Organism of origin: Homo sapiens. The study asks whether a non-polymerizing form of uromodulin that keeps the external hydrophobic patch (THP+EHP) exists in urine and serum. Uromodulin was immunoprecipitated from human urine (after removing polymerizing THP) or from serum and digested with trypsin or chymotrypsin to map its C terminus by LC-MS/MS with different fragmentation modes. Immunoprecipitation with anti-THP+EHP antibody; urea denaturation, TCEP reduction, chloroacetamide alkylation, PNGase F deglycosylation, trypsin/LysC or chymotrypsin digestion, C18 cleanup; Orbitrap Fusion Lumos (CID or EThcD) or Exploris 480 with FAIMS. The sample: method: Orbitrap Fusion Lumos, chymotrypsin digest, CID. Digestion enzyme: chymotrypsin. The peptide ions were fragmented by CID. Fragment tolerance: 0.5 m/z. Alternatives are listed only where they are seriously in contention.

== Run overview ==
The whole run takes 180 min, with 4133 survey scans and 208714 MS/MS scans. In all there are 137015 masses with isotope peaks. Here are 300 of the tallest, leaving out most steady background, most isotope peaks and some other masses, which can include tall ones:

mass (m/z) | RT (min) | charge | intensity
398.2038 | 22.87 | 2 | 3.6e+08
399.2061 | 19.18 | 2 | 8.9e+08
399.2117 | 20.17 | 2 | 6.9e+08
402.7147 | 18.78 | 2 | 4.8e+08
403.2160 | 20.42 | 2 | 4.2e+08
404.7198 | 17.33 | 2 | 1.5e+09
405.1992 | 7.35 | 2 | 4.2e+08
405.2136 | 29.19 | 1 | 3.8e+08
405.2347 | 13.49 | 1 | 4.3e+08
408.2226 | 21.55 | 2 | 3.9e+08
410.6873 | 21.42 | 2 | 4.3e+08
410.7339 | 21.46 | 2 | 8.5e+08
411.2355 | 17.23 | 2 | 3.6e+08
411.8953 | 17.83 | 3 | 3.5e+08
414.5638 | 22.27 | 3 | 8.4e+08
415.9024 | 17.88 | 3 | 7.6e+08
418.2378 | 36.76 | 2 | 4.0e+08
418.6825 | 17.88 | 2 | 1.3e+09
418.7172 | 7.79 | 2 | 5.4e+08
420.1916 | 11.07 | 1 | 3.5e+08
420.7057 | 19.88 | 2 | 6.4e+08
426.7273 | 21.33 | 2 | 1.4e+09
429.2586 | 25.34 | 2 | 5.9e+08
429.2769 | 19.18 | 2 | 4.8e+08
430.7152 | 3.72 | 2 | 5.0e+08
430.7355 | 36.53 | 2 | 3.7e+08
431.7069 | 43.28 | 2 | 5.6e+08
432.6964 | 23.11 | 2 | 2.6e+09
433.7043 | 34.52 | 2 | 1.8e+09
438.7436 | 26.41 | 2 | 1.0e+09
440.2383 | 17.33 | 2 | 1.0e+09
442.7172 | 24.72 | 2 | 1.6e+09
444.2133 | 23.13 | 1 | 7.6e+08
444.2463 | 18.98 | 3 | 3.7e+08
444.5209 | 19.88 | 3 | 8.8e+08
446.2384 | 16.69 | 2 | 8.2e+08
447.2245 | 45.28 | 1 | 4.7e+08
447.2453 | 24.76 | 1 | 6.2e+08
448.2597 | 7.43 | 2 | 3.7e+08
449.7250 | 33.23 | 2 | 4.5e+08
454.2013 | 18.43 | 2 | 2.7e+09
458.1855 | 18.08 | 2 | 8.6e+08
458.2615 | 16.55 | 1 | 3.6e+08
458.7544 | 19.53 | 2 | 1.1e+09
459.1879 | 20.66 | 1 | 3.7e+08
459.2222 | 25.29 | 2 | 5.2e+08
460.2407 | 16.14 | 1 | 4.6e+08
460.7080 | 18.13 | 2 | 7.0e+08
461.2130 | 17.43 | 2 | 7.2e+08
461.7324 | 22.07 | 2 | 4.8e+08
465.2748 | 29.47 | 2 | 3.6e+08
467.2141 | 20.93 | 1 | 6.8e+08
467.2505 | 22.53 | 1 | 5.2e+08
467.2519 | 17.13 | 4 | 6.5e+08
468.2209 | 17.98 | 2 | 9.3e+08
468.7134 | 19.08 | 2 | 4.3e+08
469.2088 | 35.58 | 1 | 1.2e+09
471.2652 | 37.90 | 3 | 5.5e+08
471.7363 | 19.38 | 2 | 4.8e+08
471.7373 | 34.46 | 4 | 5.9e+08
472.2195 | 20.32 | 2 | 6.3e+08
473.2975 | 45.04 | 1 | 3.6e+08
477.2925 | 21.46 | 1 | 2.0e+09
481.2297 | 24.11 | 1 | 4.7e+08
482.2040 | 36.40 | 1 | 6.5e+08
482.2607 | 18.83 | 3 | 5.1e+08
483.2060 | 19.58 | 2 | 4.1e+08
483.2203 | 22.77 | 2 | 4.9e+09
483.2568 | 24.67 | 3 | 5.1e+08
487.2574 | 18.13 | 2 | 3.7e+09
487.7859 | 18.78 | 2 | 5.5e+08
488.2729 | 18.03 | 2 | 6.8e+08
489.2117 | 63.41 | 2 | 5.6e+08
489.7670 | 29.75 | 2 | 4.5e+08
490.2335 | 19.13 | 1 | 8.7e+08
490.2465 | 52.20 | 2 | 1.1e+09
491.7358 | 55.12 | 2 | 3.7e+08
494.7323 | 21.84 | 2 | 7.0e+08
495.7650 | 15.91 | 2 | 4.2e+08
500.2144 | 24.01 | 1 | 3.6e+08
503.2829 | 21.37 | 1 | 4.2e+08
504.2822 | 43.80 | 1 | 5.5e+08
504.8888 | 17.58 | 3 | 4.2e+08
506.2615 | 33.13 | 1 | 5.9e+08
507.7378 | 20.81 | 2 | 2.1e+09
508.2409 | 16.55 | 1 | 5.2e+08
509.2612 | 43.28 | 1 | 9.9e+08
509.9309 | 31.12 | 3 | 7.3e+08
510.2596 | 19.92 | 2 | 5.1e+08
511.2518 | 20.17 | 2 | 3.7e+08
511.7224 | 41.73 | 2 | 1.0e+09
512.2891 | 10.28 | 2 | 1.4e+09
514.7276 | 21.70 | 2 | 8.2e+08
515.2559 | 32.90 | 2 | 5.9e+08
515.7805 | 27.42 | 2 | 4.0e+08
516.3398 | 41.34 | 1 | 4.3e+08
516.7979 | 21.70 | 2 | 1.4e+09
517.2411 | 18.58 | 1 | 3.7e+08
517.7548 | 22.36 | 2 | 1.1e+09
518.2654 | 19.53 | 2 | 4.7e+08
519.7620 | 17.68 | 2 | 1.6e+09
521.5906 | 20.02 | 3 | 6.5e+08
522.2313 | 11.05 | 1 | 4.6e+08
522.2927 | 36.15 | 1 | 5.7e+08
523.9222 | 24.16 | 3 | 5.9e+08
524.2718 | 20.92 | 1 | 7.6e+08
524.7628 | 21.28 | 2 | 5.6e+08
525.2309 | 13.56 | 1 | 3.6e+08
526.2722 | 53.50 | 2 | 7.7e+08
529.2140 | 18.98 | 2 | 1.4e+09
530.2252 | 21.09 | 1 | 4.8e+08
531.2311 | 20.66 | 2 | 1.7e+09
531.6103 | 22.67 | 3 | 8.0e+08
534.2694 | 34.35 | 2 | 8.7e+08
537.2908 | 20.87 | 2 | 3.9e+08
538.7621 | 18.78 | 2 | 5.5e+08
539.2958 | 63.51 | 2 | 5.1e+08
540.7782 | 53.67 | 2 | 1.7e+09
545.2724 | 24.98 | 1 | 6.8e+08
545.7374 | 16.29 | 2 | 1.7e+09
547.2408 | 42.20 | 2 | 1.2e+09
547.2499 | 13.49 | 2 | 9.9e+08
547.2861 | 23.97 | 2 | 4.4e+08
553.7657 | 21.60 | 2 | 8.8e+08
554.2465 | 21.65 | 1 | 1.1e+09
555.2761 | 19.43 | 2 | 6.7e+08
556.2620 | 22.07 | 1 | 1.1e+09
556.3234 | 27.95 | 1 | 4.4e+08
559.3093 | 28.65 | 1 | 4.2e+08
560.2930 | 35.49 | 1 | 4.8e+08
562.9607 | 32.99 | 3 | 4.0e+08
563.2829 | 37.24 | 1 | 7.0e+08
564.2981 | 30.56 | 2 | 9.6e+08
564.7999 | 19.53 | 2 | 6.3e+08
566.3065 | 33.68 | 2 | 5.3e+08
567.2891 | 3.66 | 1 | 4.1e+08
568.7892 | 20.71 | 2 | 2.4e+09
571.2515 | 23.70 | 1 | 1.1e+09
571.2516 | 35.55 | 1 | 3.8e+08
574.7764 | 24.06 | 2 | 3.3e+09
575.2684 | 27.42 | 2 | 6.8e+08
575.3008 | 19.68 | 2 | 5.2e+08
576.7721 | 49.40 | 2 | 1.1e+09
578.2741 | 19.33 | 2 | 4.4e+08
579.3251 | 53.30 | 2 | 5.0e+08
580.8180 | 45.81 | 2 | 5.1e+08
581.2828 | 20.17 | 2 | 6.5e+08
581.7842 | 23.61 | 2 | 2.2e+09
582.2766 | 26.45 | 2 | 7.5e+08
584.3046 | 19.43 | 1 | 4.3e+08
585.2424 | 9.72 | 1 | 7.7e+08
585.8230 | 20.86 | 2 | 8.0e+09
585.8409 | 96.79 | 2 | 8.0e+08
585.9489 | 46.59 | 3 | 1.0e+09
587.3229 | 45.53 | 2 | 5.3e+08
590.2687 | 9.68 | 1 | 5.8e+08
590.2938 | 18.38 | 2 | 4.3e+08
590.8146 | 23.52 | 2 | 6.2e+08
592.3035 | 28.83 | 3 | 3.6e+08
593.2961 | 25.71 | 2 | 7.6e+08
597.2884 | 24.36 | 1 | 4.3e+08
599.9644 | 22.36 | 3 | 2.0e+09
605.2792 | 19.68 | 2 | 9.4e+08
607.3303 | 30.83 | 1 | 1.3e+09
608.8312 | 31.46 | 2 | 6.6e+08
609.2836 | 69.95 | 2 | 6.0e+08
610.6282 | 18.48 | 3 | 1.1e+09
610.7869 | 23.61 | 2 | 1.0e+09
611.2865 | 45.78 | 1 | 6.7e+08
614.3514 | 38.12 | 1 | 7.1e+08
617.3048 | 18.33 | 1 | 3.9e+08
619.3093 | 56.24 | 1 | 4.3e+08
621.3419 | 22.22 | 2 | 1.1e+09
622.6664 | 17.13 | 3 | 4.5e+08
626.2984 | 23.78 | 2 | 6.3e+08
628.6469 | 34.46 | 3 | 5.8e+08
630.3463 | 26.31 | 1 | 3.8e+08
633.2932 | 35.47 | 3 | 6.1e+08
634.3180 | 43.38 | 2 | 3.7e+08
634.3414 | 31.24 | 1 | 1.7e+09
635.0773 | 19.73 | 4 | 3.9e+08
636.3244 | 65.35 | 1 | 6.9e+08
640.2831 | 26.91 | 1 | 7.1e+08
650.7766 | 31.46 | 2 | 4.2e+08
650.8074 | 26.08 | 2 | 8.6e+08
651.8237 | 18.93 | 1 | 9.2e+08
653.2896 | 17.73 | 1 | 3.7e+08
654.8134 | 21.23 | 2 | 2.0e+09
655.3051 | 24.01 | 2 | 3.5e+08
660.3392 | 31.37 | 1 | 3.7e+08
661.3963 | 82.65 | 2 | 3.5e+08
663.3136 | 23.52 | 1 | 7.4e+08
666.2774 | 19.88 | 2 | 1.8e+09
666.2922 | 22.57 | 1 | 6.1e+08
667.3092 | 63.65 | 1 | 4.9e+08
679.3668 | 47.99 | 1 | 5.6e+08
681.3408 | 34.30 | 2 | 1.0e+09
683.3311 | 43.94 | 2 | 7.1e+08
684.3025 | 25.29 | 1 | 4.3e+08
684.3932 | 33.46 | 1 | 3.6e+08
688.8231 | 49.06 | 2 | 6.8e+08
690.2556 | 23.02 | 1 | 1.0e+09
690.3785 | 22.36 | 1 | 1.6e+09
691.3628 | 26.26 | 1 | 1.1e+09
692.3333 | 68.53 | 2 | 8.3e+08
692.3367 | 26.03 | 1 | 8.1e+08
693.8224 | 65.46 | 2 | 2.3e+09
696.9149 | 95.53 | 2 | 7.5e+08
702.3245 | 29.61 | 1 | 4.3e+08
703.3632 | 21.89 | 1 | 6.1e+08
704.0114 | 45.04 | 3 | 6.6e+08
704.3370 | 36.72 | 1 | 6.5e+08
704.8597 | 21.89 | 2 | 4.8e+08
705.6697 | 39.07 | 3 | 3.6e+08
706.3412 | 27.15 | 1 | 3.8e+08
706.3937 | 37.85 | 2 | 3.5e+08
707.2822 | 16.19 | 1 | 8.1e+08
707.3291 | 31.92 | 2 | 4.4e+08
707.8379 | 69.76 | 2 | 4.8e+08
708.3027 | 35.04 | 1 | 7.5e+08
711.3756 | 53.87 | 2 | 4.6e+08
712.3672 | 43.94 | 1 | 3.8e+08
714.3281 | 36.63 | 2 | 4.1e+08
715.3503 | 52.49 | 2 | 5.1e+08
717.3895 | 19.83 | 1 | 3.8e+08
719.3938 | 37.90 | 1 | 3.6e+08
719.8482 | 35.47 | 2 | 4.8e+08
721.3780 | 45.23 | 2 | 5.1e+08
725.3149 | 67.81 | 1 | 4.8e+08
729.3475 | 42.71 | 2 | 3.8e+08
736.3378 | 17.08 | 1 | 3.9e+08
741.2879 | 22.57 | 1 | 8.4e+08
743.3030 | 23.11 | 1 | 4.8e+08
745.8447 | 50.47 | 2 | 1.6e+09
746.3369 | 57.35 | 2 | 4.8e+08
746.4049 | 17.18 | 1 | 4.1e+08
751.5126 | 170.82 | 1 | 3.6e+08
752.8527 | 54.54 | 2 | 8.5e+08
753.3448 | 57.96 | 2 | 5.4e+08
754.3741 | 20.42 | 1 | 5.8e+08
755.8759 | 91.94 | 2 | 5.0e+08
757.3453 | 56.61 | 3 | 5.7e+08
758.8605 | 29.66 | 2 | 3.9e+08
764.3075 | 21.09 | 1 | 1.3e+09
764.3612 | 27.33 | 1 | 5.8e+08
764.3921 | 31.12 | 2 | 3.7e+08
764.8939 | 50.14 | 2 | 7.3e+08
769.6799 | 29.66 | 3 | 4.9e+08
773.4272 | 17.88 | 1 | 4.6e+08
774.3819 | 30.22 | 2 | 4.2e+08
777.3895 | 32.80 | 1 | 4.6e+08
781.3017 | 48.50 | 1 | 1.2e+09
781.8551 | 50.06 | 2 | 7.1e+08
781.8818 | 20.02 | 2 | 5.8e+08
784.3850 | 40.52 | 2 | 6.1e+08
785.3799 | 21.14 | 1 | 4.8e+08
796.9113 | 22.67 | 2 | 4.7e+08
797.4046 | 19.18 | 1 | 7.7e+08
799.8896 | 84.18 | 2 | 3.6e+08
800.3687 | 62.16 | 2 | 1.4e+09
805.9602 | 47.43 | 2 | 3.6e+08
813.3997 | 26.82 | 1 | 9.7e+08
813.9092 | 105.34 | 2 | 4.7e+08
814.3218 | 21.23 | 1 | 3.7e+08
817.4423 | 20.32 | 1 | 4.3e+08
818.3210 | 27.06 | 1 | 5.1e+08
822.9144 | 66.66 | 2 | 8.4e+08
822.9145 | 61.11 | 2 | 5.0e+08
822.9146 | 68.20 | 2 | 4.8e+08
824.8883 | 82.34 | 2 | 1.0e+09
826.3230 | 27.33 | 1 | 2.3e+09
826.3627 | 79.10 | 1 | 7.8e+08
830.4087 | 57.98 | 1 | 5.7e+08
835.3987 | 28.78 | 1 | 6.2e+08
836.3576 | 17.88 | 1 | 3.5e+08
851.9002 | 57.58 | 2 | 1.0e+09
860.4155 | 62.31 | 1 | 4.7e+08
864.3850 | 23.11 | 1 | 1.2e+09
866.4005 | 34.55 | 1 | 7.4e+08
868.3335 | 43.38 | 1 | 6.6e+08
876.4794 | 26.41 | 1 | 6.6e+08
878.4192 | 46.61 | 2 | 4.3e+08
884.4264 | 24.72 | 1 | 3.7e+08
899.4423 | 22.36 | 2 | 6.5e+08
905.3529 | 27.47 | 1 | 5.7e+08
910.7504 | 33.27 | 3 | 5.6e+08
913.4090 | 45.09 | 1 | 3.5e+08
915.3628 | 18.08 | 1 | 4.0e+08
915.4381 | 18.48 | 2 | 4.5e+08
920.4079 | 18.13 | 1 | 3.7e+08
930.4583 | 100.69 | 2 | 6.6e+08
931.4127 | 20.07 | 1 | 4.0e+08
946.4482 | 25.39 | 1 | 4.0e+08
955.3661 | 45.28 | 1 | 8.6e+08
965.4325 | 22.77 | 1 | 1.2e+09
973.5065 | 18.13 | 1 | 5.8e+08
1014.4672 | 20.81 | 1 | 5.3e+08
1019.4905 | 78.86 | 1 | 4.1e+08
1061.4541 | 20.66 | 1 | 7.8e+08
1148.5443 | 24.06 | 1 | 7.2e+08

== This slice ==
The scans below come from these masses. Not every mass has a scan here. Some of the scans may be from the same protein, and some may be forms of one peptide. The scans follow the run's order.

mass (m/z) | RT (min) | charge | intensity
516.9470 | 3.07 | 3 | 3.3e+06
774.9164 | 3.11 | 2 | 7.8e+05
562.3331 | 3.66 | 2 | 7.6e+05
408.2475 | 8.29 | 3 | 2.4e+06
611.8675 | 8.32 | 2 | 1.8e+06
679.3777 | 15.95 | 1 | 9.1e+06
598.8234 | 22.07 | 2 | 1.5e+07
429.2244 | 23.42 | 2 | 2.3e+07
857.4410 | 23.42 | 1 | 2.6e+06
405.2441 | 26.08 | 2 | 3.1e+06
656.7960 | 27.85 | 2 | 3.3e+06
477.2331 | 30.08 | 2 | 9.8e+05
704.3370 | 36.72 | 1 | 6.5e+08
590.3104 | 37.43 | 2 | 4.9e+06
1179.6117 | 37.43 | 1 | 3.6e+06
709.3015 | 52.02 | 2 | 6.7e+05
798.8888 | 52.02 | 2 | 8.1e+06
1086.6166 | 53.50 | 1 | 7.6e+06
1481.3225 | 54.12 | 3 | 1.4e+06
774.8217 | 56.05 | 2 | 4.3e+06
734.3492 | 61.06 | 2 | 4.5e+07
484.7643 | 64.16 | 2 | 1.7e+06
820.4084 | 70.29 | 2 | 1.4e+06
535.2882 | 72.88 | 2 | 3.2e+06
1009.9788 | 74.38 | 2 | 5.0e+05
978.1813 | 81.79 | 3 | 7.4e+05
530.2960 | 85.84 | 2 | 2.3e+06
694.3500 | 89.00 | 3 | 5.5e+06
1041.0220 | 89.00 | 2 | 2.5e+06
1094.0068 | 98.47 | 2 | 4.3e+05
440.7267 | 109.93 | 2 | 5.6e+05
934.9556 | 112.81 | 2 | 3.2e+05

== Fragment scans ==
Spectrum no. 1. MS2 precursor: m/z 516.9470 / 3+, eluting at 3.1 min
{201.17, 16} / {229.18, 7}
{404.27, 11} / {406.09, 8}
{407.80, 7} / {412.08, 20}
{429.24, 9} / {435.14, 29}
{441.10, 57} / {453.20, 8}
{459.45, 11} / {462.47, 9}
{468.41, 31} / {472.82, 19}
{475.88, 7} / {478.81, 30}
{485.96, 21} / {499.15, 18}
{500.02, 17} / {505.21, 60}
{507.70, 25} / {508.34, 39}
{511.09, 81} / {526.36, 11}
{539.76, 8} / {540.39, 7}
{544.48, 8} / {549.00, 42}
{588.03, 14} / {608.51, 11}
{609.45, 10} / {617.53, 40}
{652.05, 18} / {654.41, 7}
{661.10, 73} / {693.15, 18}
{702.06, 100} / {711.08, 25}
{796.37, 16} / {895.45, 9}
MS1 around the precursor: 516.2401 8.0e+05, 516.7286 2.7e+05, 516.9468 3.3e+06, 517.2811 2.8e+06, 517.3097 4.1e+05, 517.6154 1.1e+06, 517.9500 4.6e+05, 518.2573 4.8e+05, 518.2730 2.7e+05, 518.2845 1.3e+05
Sequence: DLSHGSAQVKGHGKK
Reliability: 0.99
From: Hemoglobin subunit alpha (HBA1, P69905) (or a close relative)
Peak labels: {"a2+": 201.17, "b2+": 229.18, "y12+++": 412.08, "b4-H2O+ or y13-H2O+++": 435.14, "y13+++ or y8++": 441.10, "b4+": 453.20, "b14+++": 468.41, "y14+++": 478.81, "y5-H2O+": 508.34, "prec-H2O+++": 511.09, "y5+": 526.36, "y11-H2O++": 539.76, "y11++": 549.00, "y12-H2O++": 608.51, "y12++": 617.53, "y13-H2O++": 652.05, "y6+": 654.41, "y13++": 661.10, "b14-H2O++": 693.15, "b14++": 702.06, "b8+": 796.37, "b9+": 895.45}

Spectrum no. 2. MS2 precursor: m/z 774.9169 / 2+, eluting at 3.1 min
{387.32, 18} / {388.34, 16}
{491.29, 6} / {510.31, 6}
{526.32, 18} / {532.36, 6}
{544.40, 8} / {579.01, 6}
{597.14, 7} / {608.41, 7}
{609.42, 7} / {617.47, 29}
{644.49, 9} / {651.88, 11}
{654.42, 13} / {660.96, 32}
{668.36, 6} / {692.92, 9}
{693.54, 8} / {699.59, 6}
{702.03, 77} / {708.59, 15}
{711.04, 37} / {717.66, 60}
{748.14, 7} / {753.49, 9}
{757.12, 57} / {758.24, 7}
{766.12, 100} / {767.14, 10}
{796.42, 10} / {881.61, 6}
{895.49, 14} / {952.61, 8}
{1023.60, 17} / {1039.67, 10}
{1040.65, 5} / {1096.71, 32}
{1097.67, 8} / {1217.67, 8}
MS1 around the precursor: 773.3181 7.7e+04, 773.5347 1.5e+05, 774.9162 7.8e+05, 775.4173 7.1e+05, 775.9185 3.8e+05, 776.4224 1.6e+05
The same neutral mass as scan 1, at another charge and at about the same time. Shared peaks include that scan's b8+, b9+, b14++, y5+, y6+, y12++ and y13++.
Sequence: DLSHGSAQVKGHGKK
Reliability: 0.99
From: Hemoglobin subunit alpha (HBA1, P69905) (or a close relative)
Peak labels: {"b5+": 510.31, "y5+": 526.32, "y12-H2O++": 608.41, "y12++": 617.47, "y13-H2O++": 651.88, "y6+": 654.42, "y13++": 660.96, "b7+": 668.36, "b14++": 702.03, "y14-H2O++": 708.59, "y14++": 717.66, "y7+": 753.49, "prec-H2O++": 766.12, "b8+": 796.42, "y8+": 881.61, "b9+": 895.49, "y9+": 952.61, "b10+": 1023.60, "y10+": 1039.67, "y10+ iso1": 1040.65, "y11+": 1096.71, "y11+ iso1": 1097.67, "b12+": 1217.67}

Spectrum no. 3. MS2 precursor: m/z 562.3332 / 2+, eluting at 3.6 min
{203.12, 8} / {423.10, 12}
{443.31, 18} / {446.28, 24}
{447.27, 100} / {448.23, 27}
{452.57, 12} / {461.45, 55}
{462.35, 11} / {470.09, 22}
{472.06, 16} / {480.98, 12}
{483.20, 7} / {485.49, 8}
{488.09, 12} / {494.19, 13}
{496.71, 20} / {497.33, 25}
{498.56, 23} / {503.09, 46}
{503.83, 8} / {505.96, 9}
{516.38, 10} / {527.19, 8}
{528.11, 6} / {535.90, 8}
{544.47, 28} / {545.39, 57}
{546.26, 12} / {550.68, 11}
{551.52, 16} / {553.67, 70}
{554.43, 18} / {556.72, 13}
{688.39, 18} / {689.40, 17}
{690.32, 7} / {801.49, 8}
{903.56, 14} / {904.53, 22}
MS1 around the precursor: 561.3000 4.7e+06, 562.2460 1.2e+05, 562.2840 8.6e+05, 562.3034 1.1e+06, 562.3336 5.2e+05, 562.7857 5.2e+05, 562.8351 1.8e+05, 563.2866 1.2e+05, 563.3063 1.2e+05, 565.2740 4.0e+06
Sequence: KGHGKKVADAL
Reliability: 0.99
From: Hemoglobin subunit alpha (HBA1, P69905) (or a close relative)
Peak labels: {"y2+": 203.12, "b9++": 461.45, "y9++ or y5-H2O+": 470.09, "y5+": 488.09, "prec-H2O++": 553.67, "y8+": 801.49, "b9-H2O+": 903.56, "b9-NH3+": 904.53}

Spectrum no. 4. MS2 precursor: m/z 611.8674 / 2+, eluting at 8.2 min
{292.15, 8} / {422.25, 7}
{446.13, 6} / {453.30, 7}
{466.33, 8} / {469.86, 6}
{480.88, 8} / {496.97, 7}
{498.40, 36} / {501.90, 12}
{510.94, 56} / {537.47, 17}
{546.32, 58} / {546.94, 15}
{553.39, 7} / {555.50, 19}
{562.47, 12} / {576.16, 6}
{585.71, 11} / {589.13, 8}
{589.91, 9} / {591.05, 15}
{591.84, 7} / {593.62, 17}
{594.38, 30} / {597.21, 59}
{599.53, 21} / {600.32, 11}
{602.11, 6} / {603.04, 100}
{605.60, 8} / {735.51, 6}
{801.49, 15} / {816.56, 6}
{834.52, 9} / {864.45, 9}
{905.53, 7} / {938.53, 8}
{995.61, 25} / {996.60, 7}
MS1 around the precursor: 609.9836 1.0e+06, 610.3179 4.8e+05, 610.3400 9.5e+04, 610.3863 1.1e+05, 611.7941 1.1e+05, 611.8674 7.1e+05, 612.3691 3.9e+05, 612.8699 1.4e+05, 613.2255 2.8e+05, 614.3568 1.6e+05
Sequence: VKGHGKKVADAL
Reliability: 0.99
From: Hemoglobin subunit alpha (HBA1, P69905) (or a close relative)
Peak labels: {"b4+": 422.25, "b9++": 453.30, "y9++": 469.86, "y10++": 498.40, "b10++": 510.94, "b11++": 546.32, "y11-H2O++": 553.39, "y11++": 562.47, "prec-H2O++": 603.04, "b7+": 735.51, "y8+": 801.49, "b8-H2O+": 816.56, "b8+": 834.52, "b9+": 905.53, "y9+": 938.53, "y10+": 995.61, "y10+ iso1": 996.60}

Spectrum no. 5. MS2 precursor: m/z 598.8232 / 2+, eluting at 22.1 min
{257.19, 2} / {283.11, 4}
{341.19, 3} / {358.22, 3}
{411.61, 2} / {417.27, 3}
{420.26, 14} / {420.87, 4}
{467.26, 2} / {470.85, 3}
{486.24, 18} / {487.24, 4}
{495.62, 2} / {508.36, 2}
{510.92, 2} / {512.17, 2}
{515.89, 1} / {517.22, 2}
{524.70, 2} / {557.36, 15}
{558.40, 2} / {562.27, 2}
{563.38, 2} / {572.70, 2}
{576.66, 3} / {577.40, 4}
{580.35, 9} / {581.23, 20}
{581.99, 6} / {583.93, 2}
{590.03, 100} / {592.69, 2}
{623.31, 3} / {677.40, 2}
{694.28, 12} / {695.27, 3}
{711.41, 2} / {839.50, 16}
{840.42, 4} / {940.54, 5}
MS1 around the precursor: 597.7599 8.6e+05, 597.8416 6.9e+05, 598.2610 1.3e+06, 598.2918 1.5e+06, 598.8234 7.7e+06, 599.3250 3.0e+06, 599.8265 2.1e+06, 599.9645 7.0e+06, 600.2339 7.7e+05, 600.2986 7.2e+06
Sequence: QQTPGQAPRTL
Reliability: 0.99
From: Immunoglobulin lambda variable 8-61 (IGLV8-61, A0A075B6I0)
Peak labels: {"b2+": 257.19, "b3-NH3+": 341.19, "b3+": 358.22, "y8++": 420.26, "y9++": 470.85, "y4+": 486.24, "y4+ iso1": 487.24, "y5+": 557.36, "y5+ iso1": 558.40, "prec-H2O++": 590.03, "b6-NH3+": 623.31, "b7-NH3+": 694.28, "b7-NH3+ iso1": 695.27, "b7+": 711.41, "y8+": 839.50, "y8+ iso1": 840.42, "y9+": 940.54}

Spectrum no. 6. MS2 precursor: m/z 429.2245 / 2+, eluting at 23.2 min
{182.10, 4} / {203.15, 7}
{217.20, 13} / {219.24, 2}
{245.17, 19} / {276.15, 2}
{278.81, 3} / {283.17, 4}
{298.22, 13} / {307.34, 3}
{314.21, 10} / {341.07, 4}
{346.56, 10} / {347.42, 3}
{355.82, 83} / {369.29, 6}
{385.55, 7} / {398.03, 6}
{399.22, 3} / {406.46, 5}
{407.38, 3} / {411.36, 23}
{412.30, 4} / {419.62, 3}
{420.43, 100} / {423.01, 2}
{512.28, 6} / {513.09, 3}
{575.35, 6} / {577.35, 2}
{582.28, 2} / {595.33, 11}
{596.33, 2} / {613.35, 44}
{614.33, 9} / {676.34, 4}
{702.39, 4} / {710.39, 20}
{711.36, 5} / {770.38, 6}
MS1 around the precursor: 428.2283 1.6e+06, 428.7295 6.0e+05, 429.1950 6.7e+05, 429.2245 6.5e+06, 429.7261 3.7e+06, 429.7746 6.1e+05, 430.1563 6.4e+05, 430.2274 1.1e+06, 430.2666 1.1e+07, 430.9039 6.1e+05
Sequence: FPTTKTY
Reliability: 0.99
From: Hemoglobin subunit alpha (HBA1, P69905) (or a close relative)
Peak labels: {"y1+": 182.10, "a2+": 217.20, "b2+": 245.17, "y2+": 283.17, "y5-H2O++": 298.22, "y6++": 355.82, "y3+": 411.36, "y3+ iso1": 412.30, "prec-H2O++": 420.43, "y4+": 512.28, "b5+": 575.35, "y5-H2O+": 595.33, "y5+": 613.35, "y5+ iso1": 614.33, "b6+": 676.34, "y6+": 710.39, "y6+ iso1": 711.36}

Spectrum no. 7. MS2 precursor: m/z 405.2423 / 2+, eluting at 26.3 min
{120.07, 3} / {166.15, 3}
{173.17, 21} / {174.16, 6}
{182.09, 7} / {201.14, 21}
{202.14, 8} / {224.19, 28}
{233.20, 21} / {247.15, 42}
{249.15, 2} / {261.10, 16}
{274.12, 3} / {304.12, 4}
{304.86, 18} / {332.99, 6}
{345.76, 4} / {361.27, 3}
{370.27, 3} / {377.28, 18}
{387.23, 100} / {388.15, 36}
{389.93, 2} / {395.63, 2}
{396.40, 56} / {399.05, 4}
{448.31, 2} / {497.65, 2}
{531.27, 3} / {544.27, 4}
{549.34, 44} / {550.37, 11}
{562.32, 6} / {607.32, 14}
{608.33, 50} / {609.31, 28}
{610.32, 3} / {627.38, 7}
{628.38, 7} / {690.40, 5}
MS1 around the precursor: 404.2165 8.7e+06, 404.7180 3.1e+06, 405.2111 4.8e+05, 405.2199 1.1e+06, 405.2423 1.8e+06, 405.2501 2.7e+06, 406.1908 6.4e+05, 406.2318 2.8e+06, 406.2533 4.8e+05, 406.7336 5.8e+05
Sequence: IFTSKLT
Reliability: 0.70
Other contenders: IFTISKT (prob. 0.10)
More than one peptide fits the precursor and some of the fragments.
Peak labels for the leading candidate: {"y2+ or a2+": 233.20, "b2+": 261.10, "y3+": 361.27, "prec-H2O++": 396.40, "y4+": 448.31, "y5-H2O+": 531.27, "y5+": 549.34, "y5+ iso1": 550.37, "b6+": 690.40}

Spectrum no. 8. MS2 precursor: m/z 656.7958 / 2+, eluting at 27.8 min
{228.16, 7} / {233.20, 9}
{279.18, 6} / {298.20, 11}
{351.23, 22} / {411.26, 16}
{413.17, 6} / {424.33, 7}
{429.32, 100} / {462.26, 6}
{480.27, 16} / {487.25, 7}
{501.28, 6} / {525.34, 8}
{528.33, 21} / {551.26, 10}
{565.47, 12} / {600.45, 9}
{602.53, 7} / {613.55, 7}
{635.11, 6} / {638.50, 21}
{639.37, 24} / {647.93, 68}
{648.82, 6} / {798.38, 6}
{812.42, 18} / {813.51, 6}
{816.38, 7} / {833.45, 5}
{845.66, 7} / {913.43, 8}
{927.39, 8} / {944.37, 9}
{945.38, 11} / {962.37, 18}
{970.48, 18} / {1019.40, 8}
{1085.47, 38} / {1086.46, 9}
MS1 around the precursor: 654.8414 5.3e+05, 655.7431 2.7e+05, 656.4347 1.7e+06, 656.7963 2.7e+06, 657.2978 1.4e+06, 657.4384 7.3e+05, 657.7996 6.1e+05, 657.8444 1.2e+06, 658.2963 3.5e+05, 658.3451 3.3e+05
Sequence: LNN[Deamidated]GTC[Carbamidomethyl]TAEGKF
Reliability: 0.99
From: Complement factor I (CFI, P05156)
Peak labels: {"b2+": 228.16, "y3+": 351.23, "y4-H2O+": 462.26, "y4+": 480.27, "b5+": 501.28, "y5+": 551.26, "y11++": 600.45, "prec-H2O++": 647.93, "y7+": 812.42, "y7+ iso1": 813.51, "b8-NH3+": 816.38, "b8+": 833.45, "y8+": 913.43, "b9-H2O+": 944.37, "b9-NH3+": 945.38, "b9+": 962.37, "y9+": 970.48, "b10+": 1019.40, "y10+": 1085.47, "y10+ iso1": 1086.46}

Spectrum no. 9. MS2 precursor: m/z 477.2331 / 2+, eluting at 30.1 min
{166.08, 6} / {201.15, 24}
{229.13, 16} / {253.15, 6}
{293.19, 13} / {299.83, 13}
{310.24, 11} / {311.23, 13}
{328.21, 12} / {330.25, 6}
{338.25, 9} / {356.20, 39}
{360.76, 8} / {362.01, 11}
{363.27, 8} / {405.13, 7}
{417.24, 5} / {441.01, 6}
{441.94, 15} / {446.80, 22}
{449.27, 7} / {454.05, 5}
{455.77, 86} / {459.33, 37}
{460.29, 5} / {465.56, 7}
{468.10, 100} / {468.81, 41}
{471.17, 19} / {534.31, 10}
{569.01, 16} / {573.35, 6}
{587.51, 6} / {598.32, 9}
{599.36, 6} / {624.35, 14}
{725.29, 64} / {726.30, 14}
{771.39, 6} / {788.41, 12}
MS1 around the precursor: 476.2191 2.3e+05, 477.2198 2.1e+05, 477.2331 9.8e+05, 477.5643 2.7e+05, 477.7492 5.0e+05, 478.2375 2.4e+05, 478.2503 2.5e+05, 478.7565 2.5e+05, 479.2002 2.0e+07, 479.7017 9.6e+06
Sequence: DITNEKSF
Reliability: 0.55
Other contenders: DLTDKQSF (prob. 0.35)
More than one peptide fits the precursor and some of the fragments.
From: Ras-related protein Rab-8A (RAB8A, P61006) (or a close relative), if the peptide is right
Peak labels for the leading candidate: {"y1+": 166.08, "a2+": 201.15, "b2+": 229.13, "y2+": 253.15, "b3+": 330.25, "y6++ or y3-H2O+": 363.27, "prec-H2O++": 468.10, "b5+": 573.35, "y5+": 624.35, "y6+": 725.29, "y6+ iso1": 726.30, "b7-NH3+": 771.39, "b7+": 788.41}

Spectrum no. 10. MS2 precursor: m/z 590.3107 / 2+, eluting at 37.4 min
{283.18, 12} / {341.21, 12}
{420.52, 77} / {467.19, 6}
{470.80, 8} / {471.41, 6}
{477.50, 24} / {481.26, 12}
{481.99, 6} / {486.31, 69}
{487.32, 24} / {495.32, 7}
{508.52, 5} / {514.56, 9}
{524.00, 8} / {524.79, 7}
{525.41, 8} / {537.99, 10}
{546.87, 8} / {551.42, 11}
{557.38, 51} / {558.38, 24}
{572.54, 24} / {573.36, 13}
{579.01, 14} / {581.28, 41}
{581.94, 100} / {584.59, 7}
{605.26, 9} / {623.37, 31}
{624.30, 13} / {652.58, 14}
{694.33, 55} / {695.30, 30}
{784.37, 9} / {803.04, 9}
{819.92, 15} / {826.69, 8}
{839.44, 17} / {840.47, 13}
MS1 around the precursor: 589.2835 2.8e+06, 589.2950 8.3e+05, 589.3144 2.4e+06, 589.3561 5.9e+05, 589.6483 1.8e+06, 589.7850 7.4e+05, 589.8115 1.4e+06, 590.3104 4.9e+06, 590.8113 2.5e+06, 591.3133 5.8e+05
Relative to scan 5, this peptide measures about 17.03 Da lighter. Shared peaks include that scan's y4+, y5+, y8+, y8++ and y9++. Moved by the same mass: scan 5's b3+ to 341.21, b7+ to 694.33.
Sequence: [Gln->pyro-Glu]-QQTPGQAPRTL
Reliability: 0.99
From: Immunoglobulin lambda variable 8-61 (IGLV8-61, A0A075B6I0)
Peak labels: {"b3+": 341.21, "y8++": 420.52, "a5+": 467.19, "y9++": 470.80, "y4+": 486.31, "y4+ iso1": 487.32, "b5+": 495.32, "y5+": 557.38, "y5+ iso1": 558.38, "prec-H2O++": 581.28, "b6-H2O+": 605.26, "b6+": 623.37, "b6+ iso1": 624.30, "b7+": 694.33, "b7+ iso1": 695.30, "y8+": 839.44}

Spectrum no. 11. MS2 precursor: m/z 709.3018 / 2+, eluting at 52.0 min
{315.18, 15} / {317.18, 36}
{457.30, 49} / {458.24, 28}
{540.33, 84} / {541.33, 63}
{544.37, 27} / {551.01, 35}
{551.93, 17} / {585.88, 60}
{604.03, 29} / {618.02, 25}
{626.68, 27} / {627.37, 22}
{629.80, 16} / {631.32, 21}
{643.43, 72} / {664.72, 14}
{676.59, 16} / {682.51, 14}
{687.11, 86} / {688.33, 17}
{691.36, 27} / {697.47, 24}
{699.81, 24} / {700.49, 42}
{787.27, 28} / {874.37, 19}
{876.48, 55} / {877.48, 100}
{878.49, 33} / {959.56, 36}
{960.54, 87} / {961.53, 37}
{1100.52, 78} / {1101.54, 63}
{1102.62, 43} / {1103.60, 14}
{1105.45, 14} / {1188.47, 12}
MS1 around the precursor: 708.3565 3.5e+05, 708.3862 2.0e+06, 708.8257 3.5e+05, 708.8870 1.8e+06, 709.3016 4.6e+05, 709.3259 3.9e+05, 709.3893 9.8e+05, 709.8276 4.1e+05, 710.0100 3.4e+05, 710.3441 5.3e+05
Sequence: TQKADSPM[Oxidation]DDFF
Reliability: 0.90
From: Complement factor I (CFI, P05156)
Peak labels: {"b5+": 544.37, "b6+": 631.32, "prec-H2O++": 700.49, "y6+": 787.27, "y7+": 874.37, "b10+": 1105.45, "y10+": 1188.47}

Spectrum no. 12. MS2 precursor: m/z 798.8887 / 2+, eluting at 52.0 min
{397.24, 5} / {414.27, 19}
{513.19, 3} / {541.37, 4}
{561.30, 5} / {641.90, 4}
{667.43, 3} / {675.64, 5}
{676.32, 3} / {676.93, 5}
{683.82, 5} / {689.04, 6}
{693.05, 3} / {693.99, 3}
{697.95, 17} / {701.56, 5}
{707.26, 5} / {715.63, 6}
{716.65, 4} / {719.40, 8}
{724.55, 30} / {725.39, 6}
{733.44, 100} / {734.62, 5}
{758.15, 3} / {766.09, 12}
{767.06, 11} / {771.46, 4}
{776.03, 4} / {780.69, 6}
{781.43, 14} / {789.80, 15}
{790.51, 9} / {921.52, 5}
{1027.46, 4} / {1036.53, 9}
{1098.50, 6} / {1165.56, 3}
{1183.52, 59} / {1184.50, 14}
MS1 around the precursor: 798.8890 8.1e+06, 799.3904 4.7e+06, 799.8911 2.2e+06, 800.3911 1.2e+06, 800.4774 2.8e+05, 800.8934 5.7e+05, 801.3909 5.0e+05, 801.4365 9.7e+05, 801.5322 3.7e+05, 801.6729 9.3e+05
Sequence: LTNAVAHVDDM[Oxidation]PNAL
Reliability: 0.99
From: Hemoglobin subunit alpha (HBA1, P69905) (or a close relative)
Peak labels: {"y4-NH3+": 397.24, "y4+": 414.27, "y5+": 561.30, "y6+": 676.32, "b13++": 697.95, "b7+": 707.26, "b14-H2O++": 724.55, "b14++ or y14-H2O++": 733.44, "prec-H2O++": 789.80, "b9+": 921.52, "y9+": 1027.46, "b10+": 1036.53, "y10+": 1098.50, "b11-H2O+": 1165.56, "b11+": 1183.52, "b11+ iso1": 1184.50}

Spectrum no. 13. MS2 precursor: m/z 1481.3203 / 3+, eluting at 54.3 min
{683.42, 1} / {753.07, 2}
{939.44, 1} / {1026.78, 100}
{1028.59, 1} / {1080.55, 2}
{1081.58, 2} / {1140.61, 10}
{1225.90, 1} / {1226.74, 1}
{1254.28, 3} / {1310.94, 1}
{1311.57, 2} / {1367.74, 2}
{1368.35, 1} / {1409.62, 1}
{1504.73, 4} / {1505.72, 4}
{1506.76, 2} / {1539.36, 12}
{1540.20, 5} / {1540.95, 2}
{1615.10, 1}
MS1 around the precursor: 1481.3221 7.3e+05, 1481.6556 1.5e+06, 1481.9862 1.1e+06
Sequence: no peptide assigned

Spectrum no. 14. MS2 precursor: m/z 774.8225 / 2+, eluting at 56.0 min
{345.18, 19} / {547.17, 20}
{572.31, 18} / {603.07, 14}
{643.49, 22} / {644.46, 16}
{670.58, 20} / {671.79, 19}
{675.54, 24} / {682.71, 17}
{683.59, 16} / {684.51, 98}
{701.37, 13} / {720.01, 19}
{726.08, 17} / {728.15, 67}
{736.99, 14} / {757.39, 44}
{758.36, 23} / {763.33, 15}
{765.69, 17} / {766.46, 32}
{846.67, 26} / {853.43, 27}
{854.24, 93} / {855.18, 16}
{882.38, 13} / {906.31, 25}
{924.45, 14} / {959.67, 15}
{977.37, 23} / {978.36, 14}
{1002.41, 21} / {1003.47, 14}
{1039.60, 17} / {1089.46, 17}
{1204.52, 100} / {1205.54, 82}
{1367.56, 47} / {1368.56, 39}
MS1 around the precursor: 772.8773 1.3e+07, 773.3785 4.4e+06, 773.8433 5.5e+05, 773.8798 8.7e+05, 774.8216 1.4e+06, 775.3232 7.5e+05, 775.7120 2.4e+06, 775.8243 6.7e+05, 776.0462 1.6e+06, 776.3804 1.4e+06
Sequence: TITGAQADDESDYY
Reliability: 0.99
From: Immunoglobulin lambda variable 8-61 (IGLV8-61, A0A075B6I0)
Peak labels: {"y2+": 345.18, "y4+": 547.17, "b6+": 572.31, "b7+": 643.49, "prec-H2O++": 765.69, "y7+": 906.31, "y8+": 977.37, "y8+ iso1": 978.36, "b10+": 1002.41, "b10+ iso1": 1003.47, "b11+": 1089.46, "b12+": 1204.52, "b12+ iso1": 1205.54, "b13+": 1367.56, "b13+ iso1": 1368.56}

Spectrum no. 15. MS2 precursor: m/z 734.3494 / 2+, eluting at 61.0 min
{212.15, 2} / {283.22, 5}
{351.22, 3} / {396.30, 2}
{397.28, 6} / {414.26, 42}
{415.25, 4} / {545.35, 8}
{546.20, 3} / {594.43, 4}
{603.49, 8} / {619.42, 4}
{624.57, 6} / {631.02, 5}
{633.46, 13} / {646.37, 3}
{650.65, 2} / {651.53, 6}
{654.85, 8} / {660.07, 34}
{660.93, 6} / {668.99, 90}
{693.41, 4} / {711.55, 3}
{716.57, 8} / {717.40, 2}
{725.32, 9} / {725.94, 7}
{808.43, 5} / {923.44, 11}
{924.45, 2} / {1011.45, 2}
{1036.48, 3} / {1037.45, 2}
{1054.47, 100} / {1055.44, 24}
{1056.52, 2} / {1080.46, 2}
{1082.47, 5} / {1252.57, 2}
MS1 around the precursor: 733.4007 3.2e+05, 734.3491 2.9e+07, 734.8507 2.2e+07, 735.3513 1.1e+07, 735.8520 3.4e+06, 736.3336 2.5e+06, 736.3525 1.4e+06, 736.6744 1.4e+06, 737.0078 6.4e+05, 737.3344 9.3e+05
Relative to scan 12, the neutral mass is about 129.08 Da lighter. The peaks in common include that scan's y4+. Shifted by that mass, divided by the ion's charge: that scan's b11+ to 1054.47 (b10+ here), b13++ to 633.46 (b12++ here).
Sequence: TNAVAHVDDMPNAL
Reliability: 0.99
From: Hemoglobin subunit alpha (HBA1, P69905) (or a close relative)
Peak labels: {"y4-H2O+": 396.30, "y4-NH3+": 397.28, "y4+": 414.26, "y4+ iso1": 415.25, "y5+": 545.35, "y5+ iso1": 546.20, "b6+": 594.43, "b12++": 633.46, "b13-H2O++": 660.07, "b13++": 668.99, "b7+": 693.41, "prec-H2O++": 725.32, "b8+": 808.43, "b9+": 923.44, "b9+ iso1": 924.45, "y9+": 1011.45, "b10-H2O+": 1036.48, "b10+": 1054.47, "b10+ iso1": 1055.44, "y10+": 1082.47}

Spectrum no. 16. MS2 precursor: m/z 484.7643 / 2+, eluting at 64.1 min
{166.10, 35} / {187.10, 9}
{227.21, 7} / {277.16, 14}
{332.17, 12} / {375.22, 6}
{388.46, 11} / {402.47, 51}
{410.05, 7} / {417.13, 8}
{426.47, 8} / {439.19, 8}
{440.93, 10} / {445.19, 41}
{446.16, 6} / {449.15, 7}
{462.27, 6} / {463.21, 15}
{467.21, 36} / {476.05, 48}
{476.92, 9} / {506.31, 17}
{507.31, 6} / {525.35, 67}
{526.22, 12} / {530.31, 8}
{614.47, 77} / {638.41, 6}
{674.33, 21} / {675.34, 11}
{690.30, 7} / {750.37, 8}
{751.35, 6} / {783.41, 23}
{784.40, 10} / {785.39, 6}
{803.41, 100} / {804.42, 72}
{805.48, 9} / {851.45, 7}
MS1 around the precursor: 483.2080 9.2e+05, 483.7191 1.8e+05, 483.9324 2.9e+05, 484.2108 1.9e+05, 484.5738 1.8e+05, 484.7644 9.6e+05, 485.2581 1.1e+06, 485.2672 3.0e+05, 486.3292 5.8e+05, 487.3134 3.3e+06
Sequence: LAAHLPAEF
Reliability: 0.99
From: Hemoglobin subunit alpha (HBA1, P69905) (or a close relative)
Peak labels: {"y1+": 166.10, "y2-H2O+": 277.16, "b4-H2O+": 375.22, "b8++": 402.47, "y4+": 463.21, "prec-H2O++": 476.05, "b5+": 506.31, "b5+ iso1": 507.31, "b7+": 674.33, "b7+ iso1": 675.34, "y7+": 784.40, "b8+": 803.41}

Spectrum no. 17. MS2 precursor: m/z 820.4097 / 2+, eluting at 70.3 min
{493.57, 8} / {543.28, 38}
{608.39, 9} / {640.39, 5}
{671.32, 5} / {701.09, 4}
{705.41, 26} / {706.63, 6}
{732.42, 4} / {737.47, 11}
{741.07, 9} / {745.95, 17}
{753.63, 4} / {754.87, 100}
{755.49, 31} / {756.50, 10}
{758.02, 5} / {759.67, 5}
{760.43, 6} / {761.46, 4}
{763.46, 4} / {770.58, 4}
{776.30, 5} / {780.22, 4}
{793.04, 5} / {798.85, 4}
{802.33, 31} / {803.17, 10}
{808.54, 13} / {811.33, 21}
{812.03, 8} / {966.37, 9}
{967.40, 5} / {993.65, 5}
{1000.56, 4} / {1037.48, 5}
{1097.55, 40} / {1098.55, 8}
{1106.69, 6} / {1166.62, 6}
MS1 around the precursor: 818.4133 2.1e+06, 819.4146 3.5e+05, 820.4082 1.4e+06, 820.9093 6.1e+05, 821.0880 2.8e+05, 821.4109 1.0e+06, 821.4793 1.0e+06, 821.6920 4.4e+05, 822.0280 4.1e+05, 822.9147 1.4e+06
Sequence: ARWEPPAGTAEDQVL
Reliability: 0.99
From: Receptor-type tyrosine-protein phosphatase S (PTPRS, Q13332)
Peak labels: {"b4+": 543.28, "b5+": 640.39, "b13++": 705.41, "b6+": 737.47, "b14++": 754.87, "b7+": 808.54, "prec-H2O++": 811.33, "y10+": 1000.56, "b10+": 1037.48, "y11+": 1097.55, "y11+ iso1": 1098.55, "b11+": 1166.62}

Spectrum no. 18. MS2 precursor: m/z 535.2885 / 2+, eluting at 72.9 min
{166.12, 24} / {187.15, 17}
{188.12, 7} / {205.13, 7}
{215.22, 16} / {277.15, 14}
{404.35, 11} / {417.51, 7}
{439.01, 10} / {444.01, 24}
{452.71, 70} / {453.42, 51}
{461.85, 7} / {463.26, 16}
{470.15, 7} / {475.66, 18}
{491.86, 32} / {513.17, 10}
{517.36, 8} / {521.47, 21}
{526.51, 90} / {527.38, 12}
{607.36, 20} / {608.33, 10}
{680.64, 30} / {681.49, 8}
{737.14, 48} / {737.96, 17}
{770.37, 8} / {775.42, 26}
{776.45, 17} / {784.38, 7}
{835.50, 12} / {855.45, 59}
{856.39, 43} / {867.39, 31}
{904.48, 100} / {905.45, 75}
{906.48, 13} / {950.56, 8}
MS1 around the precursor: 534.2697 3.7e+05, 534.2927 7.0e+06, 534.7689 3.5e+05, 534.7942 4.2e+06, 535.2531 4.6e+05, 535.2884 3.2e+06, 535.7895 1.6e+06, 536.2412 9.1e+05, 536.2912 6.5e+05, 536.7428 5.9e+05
Relative to scan 16, the neutral mass is about 101.05 Da heavier. Shared peaks include that scan's y1+, y4+ and y7+. Moved by the same mass, divided by the ion's charge: that scan's b5+ to 607.36 (b6+ here), b7+ to 775.42 (b8+ here), b8+ to 904.48 (b9+ here), b8++ to 452.71 (b9++ here).
Sequence: TLAAHLPAEF
Reliability: 0.99
From: Hemoglobin subunit alpha (HBA1, P69905) (or a close relative)
Peak labels: {"y1+": 166.12, "a2+": 187.15, "b2+": 215.22, "y2-H2O+": 277.15, "b9++": 452.71, "y4+": 463.26, "prec-H2O++": 526.51, "b6+": 607.36, "b6+ iso1": 608.33, "b8+": 775.42, "b8+ iso1": 776.45, "y7+": 784.38, "y8+": 855.45, "b9+": 904.48, "y9-H2O+": 950.56}

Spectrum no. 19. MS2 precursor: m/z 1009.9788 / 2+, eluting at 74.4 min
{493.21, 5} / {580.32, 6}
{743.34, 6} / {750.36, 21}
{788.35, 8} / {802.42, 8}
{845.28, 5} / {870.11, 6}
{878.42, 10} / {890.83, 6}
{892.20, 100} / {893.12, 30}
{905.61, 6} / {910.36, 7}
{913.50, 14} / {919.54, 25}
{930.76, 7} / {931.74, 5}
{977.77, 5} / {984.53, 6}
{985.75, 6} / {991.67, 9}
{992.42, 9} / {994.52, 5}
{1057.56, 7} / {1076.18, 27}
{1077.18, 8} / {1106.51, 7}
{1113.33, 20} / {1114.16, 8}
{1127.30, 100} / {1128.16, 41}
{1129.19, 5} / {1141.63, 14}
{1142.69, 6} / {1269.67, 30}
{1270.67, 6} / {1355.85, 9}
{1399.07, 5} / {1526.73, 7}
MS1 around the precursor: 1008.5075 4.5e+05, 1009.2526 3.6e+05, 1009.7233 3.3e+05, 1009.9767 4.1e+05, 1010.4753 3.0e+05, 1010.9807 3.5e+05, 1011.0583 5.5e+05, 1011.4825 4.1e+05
Sequence: SRALEGEGIVEQPC[Carbamidomethyl]PDVY
Reliability: 0.90
From: Multifunctional procollagen lysine hydroxylase and glycosyltransferase LH3 (PLOD3, O60568)
Peak labels: {"y4+": 493.21, "b7+": 743.34, "y6+": 750.36, "y7+": 878.42, "b9+": 913.50, "b17++": 919.54, "a10+": 984.53, "b10-H2O+": 994.52, "y9+": 1106.51, "b11+": 1141.63, "b11+ iso1": 1142.69, "b12+": 1269.67, "b12+ iso1": 1270.67, "b14+": 1526.73}

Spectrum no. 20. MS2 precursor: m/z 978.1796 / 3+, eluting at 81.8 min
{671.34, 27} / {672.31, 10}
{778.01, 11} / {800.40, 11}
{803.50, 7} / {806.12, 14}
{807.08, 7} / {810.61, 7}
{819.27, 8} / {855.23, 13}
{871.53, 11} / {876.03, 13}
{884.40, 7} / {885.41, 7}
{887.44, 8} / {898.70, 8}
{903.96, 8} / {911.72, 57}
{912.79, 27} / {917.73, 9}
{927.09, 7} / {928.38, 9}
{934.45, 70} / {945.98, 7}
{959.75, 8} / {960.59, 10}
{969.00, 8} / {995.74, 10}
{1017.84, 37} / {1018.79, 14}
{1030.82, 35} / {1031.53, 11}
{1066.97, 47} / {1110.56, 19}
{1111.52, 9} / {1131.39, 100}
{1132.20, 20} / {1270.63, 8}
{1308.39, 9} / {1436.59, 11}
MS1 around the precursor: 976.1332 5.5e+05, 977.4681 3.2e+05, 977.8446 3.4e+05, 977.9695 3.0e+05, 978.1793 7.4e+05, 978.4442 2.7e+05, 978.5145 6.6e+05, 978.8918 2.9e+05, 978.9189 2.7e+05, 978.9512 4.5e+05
Sequence: TVAVREAGALGPARETELPAAAEPGAENAL as its M+1 isotope
Reliability: 0.90
From: Receptor-type tyrosine-protein phosphatase S (PTPRS, Q13332)
Peak labels: {"y7+": 671.34, "y7+ iso1": 672.31, "y8+": 800.40, "b25+++": 806.12, "b17++": 855.23, "y9+": 871.53, "y27+++": 887.44, "b18++": 911.72, "b29+++": 934.45, "b20++": 995.74, "b21++": 1030.82, "b22++": 1066.97, "y12+": 1110.56, "y12+ iso1": 1111.52, "b23++": 1131.39, "b27++": 1308.39}

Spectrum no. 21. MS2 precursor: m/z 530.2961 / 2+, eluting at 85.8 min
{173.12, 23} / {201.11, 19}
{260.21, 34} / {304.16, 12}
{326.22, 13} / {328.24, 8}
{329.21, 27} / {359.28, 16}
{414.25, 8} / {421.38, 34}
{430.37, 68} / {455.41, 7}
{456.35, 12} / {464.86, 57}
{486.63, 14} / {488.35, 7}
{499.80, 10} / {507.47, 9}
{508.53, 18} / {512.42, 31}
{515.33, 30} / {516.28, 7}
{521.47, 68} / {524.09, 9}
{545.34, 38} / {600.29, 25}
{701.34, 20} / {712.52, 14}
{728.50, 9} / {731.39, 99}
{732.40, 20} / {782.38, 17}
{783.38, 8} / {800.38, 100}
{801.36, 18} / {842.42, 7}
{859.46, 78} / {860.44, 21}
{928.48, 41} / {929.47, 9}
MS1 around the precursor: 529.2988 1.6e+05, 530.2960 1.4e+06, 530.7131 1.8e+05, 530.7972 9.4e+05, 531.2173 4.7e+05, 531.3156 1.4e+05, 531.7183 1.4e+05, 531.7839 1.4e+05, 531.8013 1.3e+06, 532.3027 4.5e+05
Sequence: SLQWGEVKL
Reliability: 0.99
From: Complement factor I (CFI, P05156)
Peak labels: {"a2+": 173.12, "b2+": 201.11, "y2+": 260.21, "b3+": 329.21, "y3+": 359.28, "y7++": 430.37, "b8++": 464.86, "y4+": 488.35, "b4+": 515.33, "b4+ iso1": 516.28, "prec-H2O++": 521.47, "y5+": 545.34, "b6+": 701.34, "y6+": 731.39, "y6+ iso1": 732.40, "b7-H2O+": 782.38, "b7+": 800.38, "b7+ iso1": 801.36, "y7-NH3+": 842.42, "y7+": 859.46, "y7+ iso1": 860.44, "b8+": 928.48, "b8+ iso1": 929.47}

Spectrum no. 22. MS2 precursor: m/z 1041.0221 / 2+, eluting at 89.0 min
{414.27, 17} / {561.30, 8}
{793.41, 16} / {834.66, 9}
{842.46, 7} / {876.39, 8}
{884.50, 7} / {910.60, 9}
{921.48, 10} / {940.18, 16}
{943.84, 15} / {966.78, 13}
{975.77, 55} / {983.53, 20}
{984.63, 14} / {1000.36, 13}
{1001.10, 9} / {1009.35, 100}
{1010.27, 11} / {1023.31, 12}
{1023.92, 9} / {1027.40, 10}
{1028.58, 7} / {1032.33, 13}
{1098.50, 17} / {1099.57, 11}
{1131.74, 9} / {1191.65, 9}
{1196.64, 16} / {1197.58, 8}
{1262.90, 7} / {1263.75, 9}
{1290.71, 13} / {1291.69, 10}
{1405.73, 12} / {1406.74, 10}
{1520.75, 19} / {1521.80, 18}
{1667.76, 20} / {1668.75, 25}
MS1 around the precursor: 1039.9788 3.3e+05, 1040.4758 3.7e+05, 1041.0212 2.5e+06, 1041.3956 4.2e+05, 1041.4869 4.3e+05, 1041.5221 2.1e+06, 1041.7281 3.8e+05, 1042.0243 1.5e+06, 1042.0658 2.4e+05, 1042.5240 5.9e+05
Relative to scan 12, this peptide measures about 484.27 Da heavier. Shared peaks include scan 12's y5+, y9+ and y10+. Shifted by that mass, divided by the ion's charge: that scan's b7+ to 1191.65 (b12+ here), b9+ to 1405.73 (b14+ here), b10+ to 1520.75 (b15+ here), b13++ to 940.18 (b18++ here).
Sequence: KVADALTNAVAHVDDM[Oxidation]PNAL
Reliability: 0.98
From: Hemoglobin subunit alpha (HBA1, P69905) (or a close relative)
Peak labels: {"y4+ or b4+": 414.27, "y5+": 561.30, "y16++ or b16++": 834.66, "b9+": 884.50, "b18++": 940.18, "b19++": 975.77, "b10+": 983.53, "b10+ iso1": 984.63, "y9-H2O+": 1009.35, "y9-H2O+ iso1": 1010.27, "y9+": 1027.40, "y9+ iso1": 1028.58, "prec-H2O++": 1032.33, "y10+": 1098.50, "y10+ iso1": 1099.57, "b12+": 1191.65, "a13+": 1262.90, "b13+": 1290.71, "b13+ iso1": 1291.69, "b14+": 1405.73, "b14+ iso1": 1406.74, "b15+": 1520.75, "b15+ iso1": 1521.80, "y16+ or b16+": 1667.76}

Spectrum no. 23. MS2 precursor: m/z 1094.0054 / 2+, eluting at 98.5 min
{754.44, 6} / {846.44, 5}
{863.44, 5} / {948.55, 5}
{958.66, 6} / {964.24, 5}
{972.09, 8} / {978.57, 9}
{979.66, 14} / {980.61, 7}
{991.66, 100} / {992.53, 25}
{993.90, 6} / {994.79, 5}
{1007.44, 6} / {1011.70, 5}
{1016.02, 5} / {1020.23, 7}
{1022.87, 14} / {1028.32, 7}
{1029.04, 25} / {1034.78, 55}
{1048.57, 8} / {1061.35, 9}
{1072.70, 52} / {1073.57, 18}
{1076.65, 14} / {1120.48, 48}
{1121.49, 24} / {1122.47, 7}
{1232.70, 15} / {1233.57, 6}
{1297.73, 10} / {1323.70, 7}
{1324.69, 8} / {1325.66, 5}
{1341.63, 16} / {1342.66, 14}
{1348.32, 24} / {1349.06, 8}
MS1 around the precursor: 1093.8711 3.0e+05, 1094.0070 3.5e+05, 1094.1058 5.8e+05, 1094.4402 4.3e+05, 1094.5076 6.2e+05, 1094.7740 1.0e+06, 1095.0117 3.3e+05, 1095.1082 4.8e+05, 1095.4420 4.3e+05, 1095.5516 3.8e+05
Sequence: M[Oxidation]WTKYHMAYLTDAAWSPV
Reliability: 0.25
Other contenders: MQGAEDLTPEDDMPVGRNVL (prob. 0.20)
More than one peptide fits the precursor and some of the fragments.
Peak labels for the leading candidate: {"b6+": 863.44, "b8-NH3+": 1048.57, "b10-H2O+": 1323.70, "y12+": 1324.69, "y12+ iso1": 1325.66, "b10+": 1341.63, "b10+ iso1": 1342.66}

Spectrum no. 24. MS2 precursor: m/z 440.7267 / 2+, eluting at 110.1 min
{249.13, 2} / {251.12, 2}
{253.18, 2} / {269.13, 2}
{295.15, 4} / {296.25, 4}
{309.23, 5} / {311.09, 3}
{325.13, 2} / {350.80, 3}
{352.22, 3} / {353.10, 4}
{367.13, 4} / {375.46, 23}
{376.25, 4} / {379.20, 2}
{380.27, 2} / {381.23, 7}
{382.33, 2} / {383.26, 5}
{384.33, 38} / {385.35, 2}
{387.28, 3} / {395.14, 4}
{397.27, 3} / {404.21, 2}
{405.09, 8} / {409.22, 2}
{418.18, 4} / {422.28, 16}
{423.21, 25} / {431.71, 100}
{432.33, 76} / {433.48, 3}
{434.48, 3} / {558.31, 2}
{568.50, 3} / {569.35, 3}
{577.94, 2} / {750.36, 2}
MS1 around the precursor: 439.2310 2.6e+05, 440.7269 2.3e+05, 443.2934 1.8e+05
Sequence: no confident match

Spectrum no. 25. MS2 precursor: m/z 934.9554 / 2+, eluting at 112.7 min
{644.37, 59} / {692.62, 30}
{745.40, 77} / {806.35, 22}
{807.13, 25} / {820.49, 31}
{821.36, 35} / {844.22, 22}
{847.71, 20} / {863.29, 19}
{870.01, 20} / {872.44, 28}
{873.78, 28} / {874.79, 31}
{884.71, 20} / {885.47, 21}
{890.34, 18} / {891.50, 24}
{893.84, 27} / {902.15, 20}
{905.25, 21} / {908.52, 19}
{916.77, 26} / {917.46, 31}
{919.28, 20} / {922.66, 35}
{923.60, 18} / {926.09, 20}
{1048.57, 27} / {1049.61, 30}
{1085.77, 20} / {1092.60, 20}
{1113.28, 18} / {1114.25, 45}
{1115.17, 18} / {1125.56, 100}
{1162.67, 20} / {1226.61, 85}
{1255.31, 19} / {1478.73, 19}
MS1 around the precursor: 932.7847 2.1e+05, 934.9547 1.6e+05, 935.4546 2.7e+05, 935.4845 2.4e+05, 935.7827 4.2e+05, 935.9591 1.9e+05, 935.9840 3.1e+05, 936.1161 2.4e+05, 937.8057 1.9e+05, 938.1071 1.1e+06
Sequence: HIEVEVLDINDNSPQF
Reliability: 0.80
From: Protocadherin-18 (PCDH18, Q9HCL0), if the peptide is right
Peak labels: {"b7+": 820.49, "y7+": 821.36, "y8-NH3+ or b8-H2O+": 917.46, "prec-H2O++": 926.09, "b9+": 1048.57, "y9+": 1049.61, "b10+ or y10+": 1162.67, "b13+": 1478.73}

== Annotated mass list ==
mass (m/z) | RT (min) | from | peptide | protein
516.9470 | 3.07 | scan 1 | DLSHGSAQVKGHGKK | HBA1 (or a close relative)
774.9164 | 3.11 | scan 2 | DLSHGSAQVKGHGKK | HBA1 (or a close relative)
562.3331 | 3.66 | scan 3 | KGHGKKVADAL | HBA1 (or a close relative)
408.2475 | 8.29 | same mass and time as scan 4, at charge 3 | VKGHGKKVADAL | HBA1 (or a close relative)
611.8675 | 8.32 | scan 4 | VKGHGKKVADAL | HBA1 (or a close relative)
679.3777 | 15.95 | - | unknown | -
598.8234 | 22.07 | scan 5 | QQTPGQAPRTL | IGLV8-61
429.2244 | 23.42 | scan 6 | FPTTKTY | HBA1 (or a close relative)
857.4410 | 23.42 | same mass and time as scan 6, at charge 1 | FPTTKTY | HBA1 (or a close relative)
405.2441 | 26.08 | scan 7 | IFTSKLT (uncertain) | -
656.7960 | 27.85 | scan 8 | LNN[Deamidated]GTC[Carbamidomethyl]TAEGKF | CFI
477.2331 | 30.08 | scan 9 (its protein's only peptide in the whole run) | DITNEKSF (uncertain) | RAB8A (or a close relative), if the peptide is right (rests on one peptide)
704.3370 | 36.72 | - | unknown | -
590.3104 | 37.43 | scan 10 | [Gln->pyro-Glu]-QQTPGQAPRTL | IGLV8-61
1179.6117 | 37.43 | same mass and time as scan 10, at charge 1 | [Gln->pyro-Glu]-QQTPGQAPRTL | IGLV8-61
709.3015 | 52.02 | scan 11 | TQKADSPM[Oxidation]DDFF | CFI
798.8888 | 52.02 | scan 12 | LTNAVAHVDDM[Oxidation]PNAL | HBA1 (or a close relative)
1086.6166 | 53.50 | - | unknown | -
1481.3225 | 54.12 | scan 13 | unknown | -
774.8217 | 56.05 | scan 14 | TITGAQADDESDYY | IGLV8-61
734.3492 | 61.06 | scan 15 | TNAVAHVDDMPNAL | HBA1 (or a close relative)
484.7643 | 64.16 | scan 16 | LAAHLPAEF | HBA1 (or a close relative)
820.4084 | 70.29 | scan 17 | ARWEPPAGTAEDQVL | PTPRS
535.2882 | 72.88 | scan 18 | TLAAHLPAEF | HBA1 (or a close relative)
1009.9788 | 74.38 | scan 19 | SRALEGEGIVEQPC[Carbamidomethyl]PDVY | PLOD3
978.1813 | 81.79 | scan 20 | TVAVREAGALGPARETELPAAAEPGAENAL as its M+1 isotope | PTPRS
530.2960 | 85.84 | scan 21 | SLQWGEVKL | CFI
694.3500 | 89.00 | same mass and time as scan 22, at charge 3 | KVADALTNAVAHVDDM[Oxidation]PNAL | HBA1 (or a close relative)
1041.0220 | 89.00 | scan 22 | KVADALTNAVAHVDDM[Oxidation]PNAL | HBA1 (or a close relative)
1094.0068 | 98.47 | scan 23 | M[Oxidation]WTKYHMAYLTDAAWSPV (only a guess) | -
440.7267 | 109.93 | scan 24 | unknown | -
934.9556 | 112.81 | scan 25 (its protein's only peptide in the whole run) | HIEVEVLDINDNSPQF (uncertain) | PCDH18, if the peptide is right (rests on one peptide)

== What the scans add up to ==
- Scans 1, 2, 3, 4, 6, 12, 15, 16, 18 and 22: 9 peptides of Hemoglobin subunit alpha (HBA1, P69905). These scans cover residues 37-43, 48-81 and 109-118 of its 142 residues.
- Scans 5, 10 and 14: 2 peptides of Immunoglobulin lambda variable 8-61 (IGLV8-61, A0A075B6I0). These scans cover residues 63-73 and 100-113 of its 122 residues.
- Scans 8, 11 and 21: 3 peptides of Complement factor I (CFI, P05156). These scans cover residues 101-112, 216-227 and 483-491 of its 583 residues.
- Scans 17 and 20: 2 peptides of Receptor-type tyrosine-protein phosphatase S (PTPRS, Q13332). These scans cover residues 850-864 and 966-995 of its 1948 residues.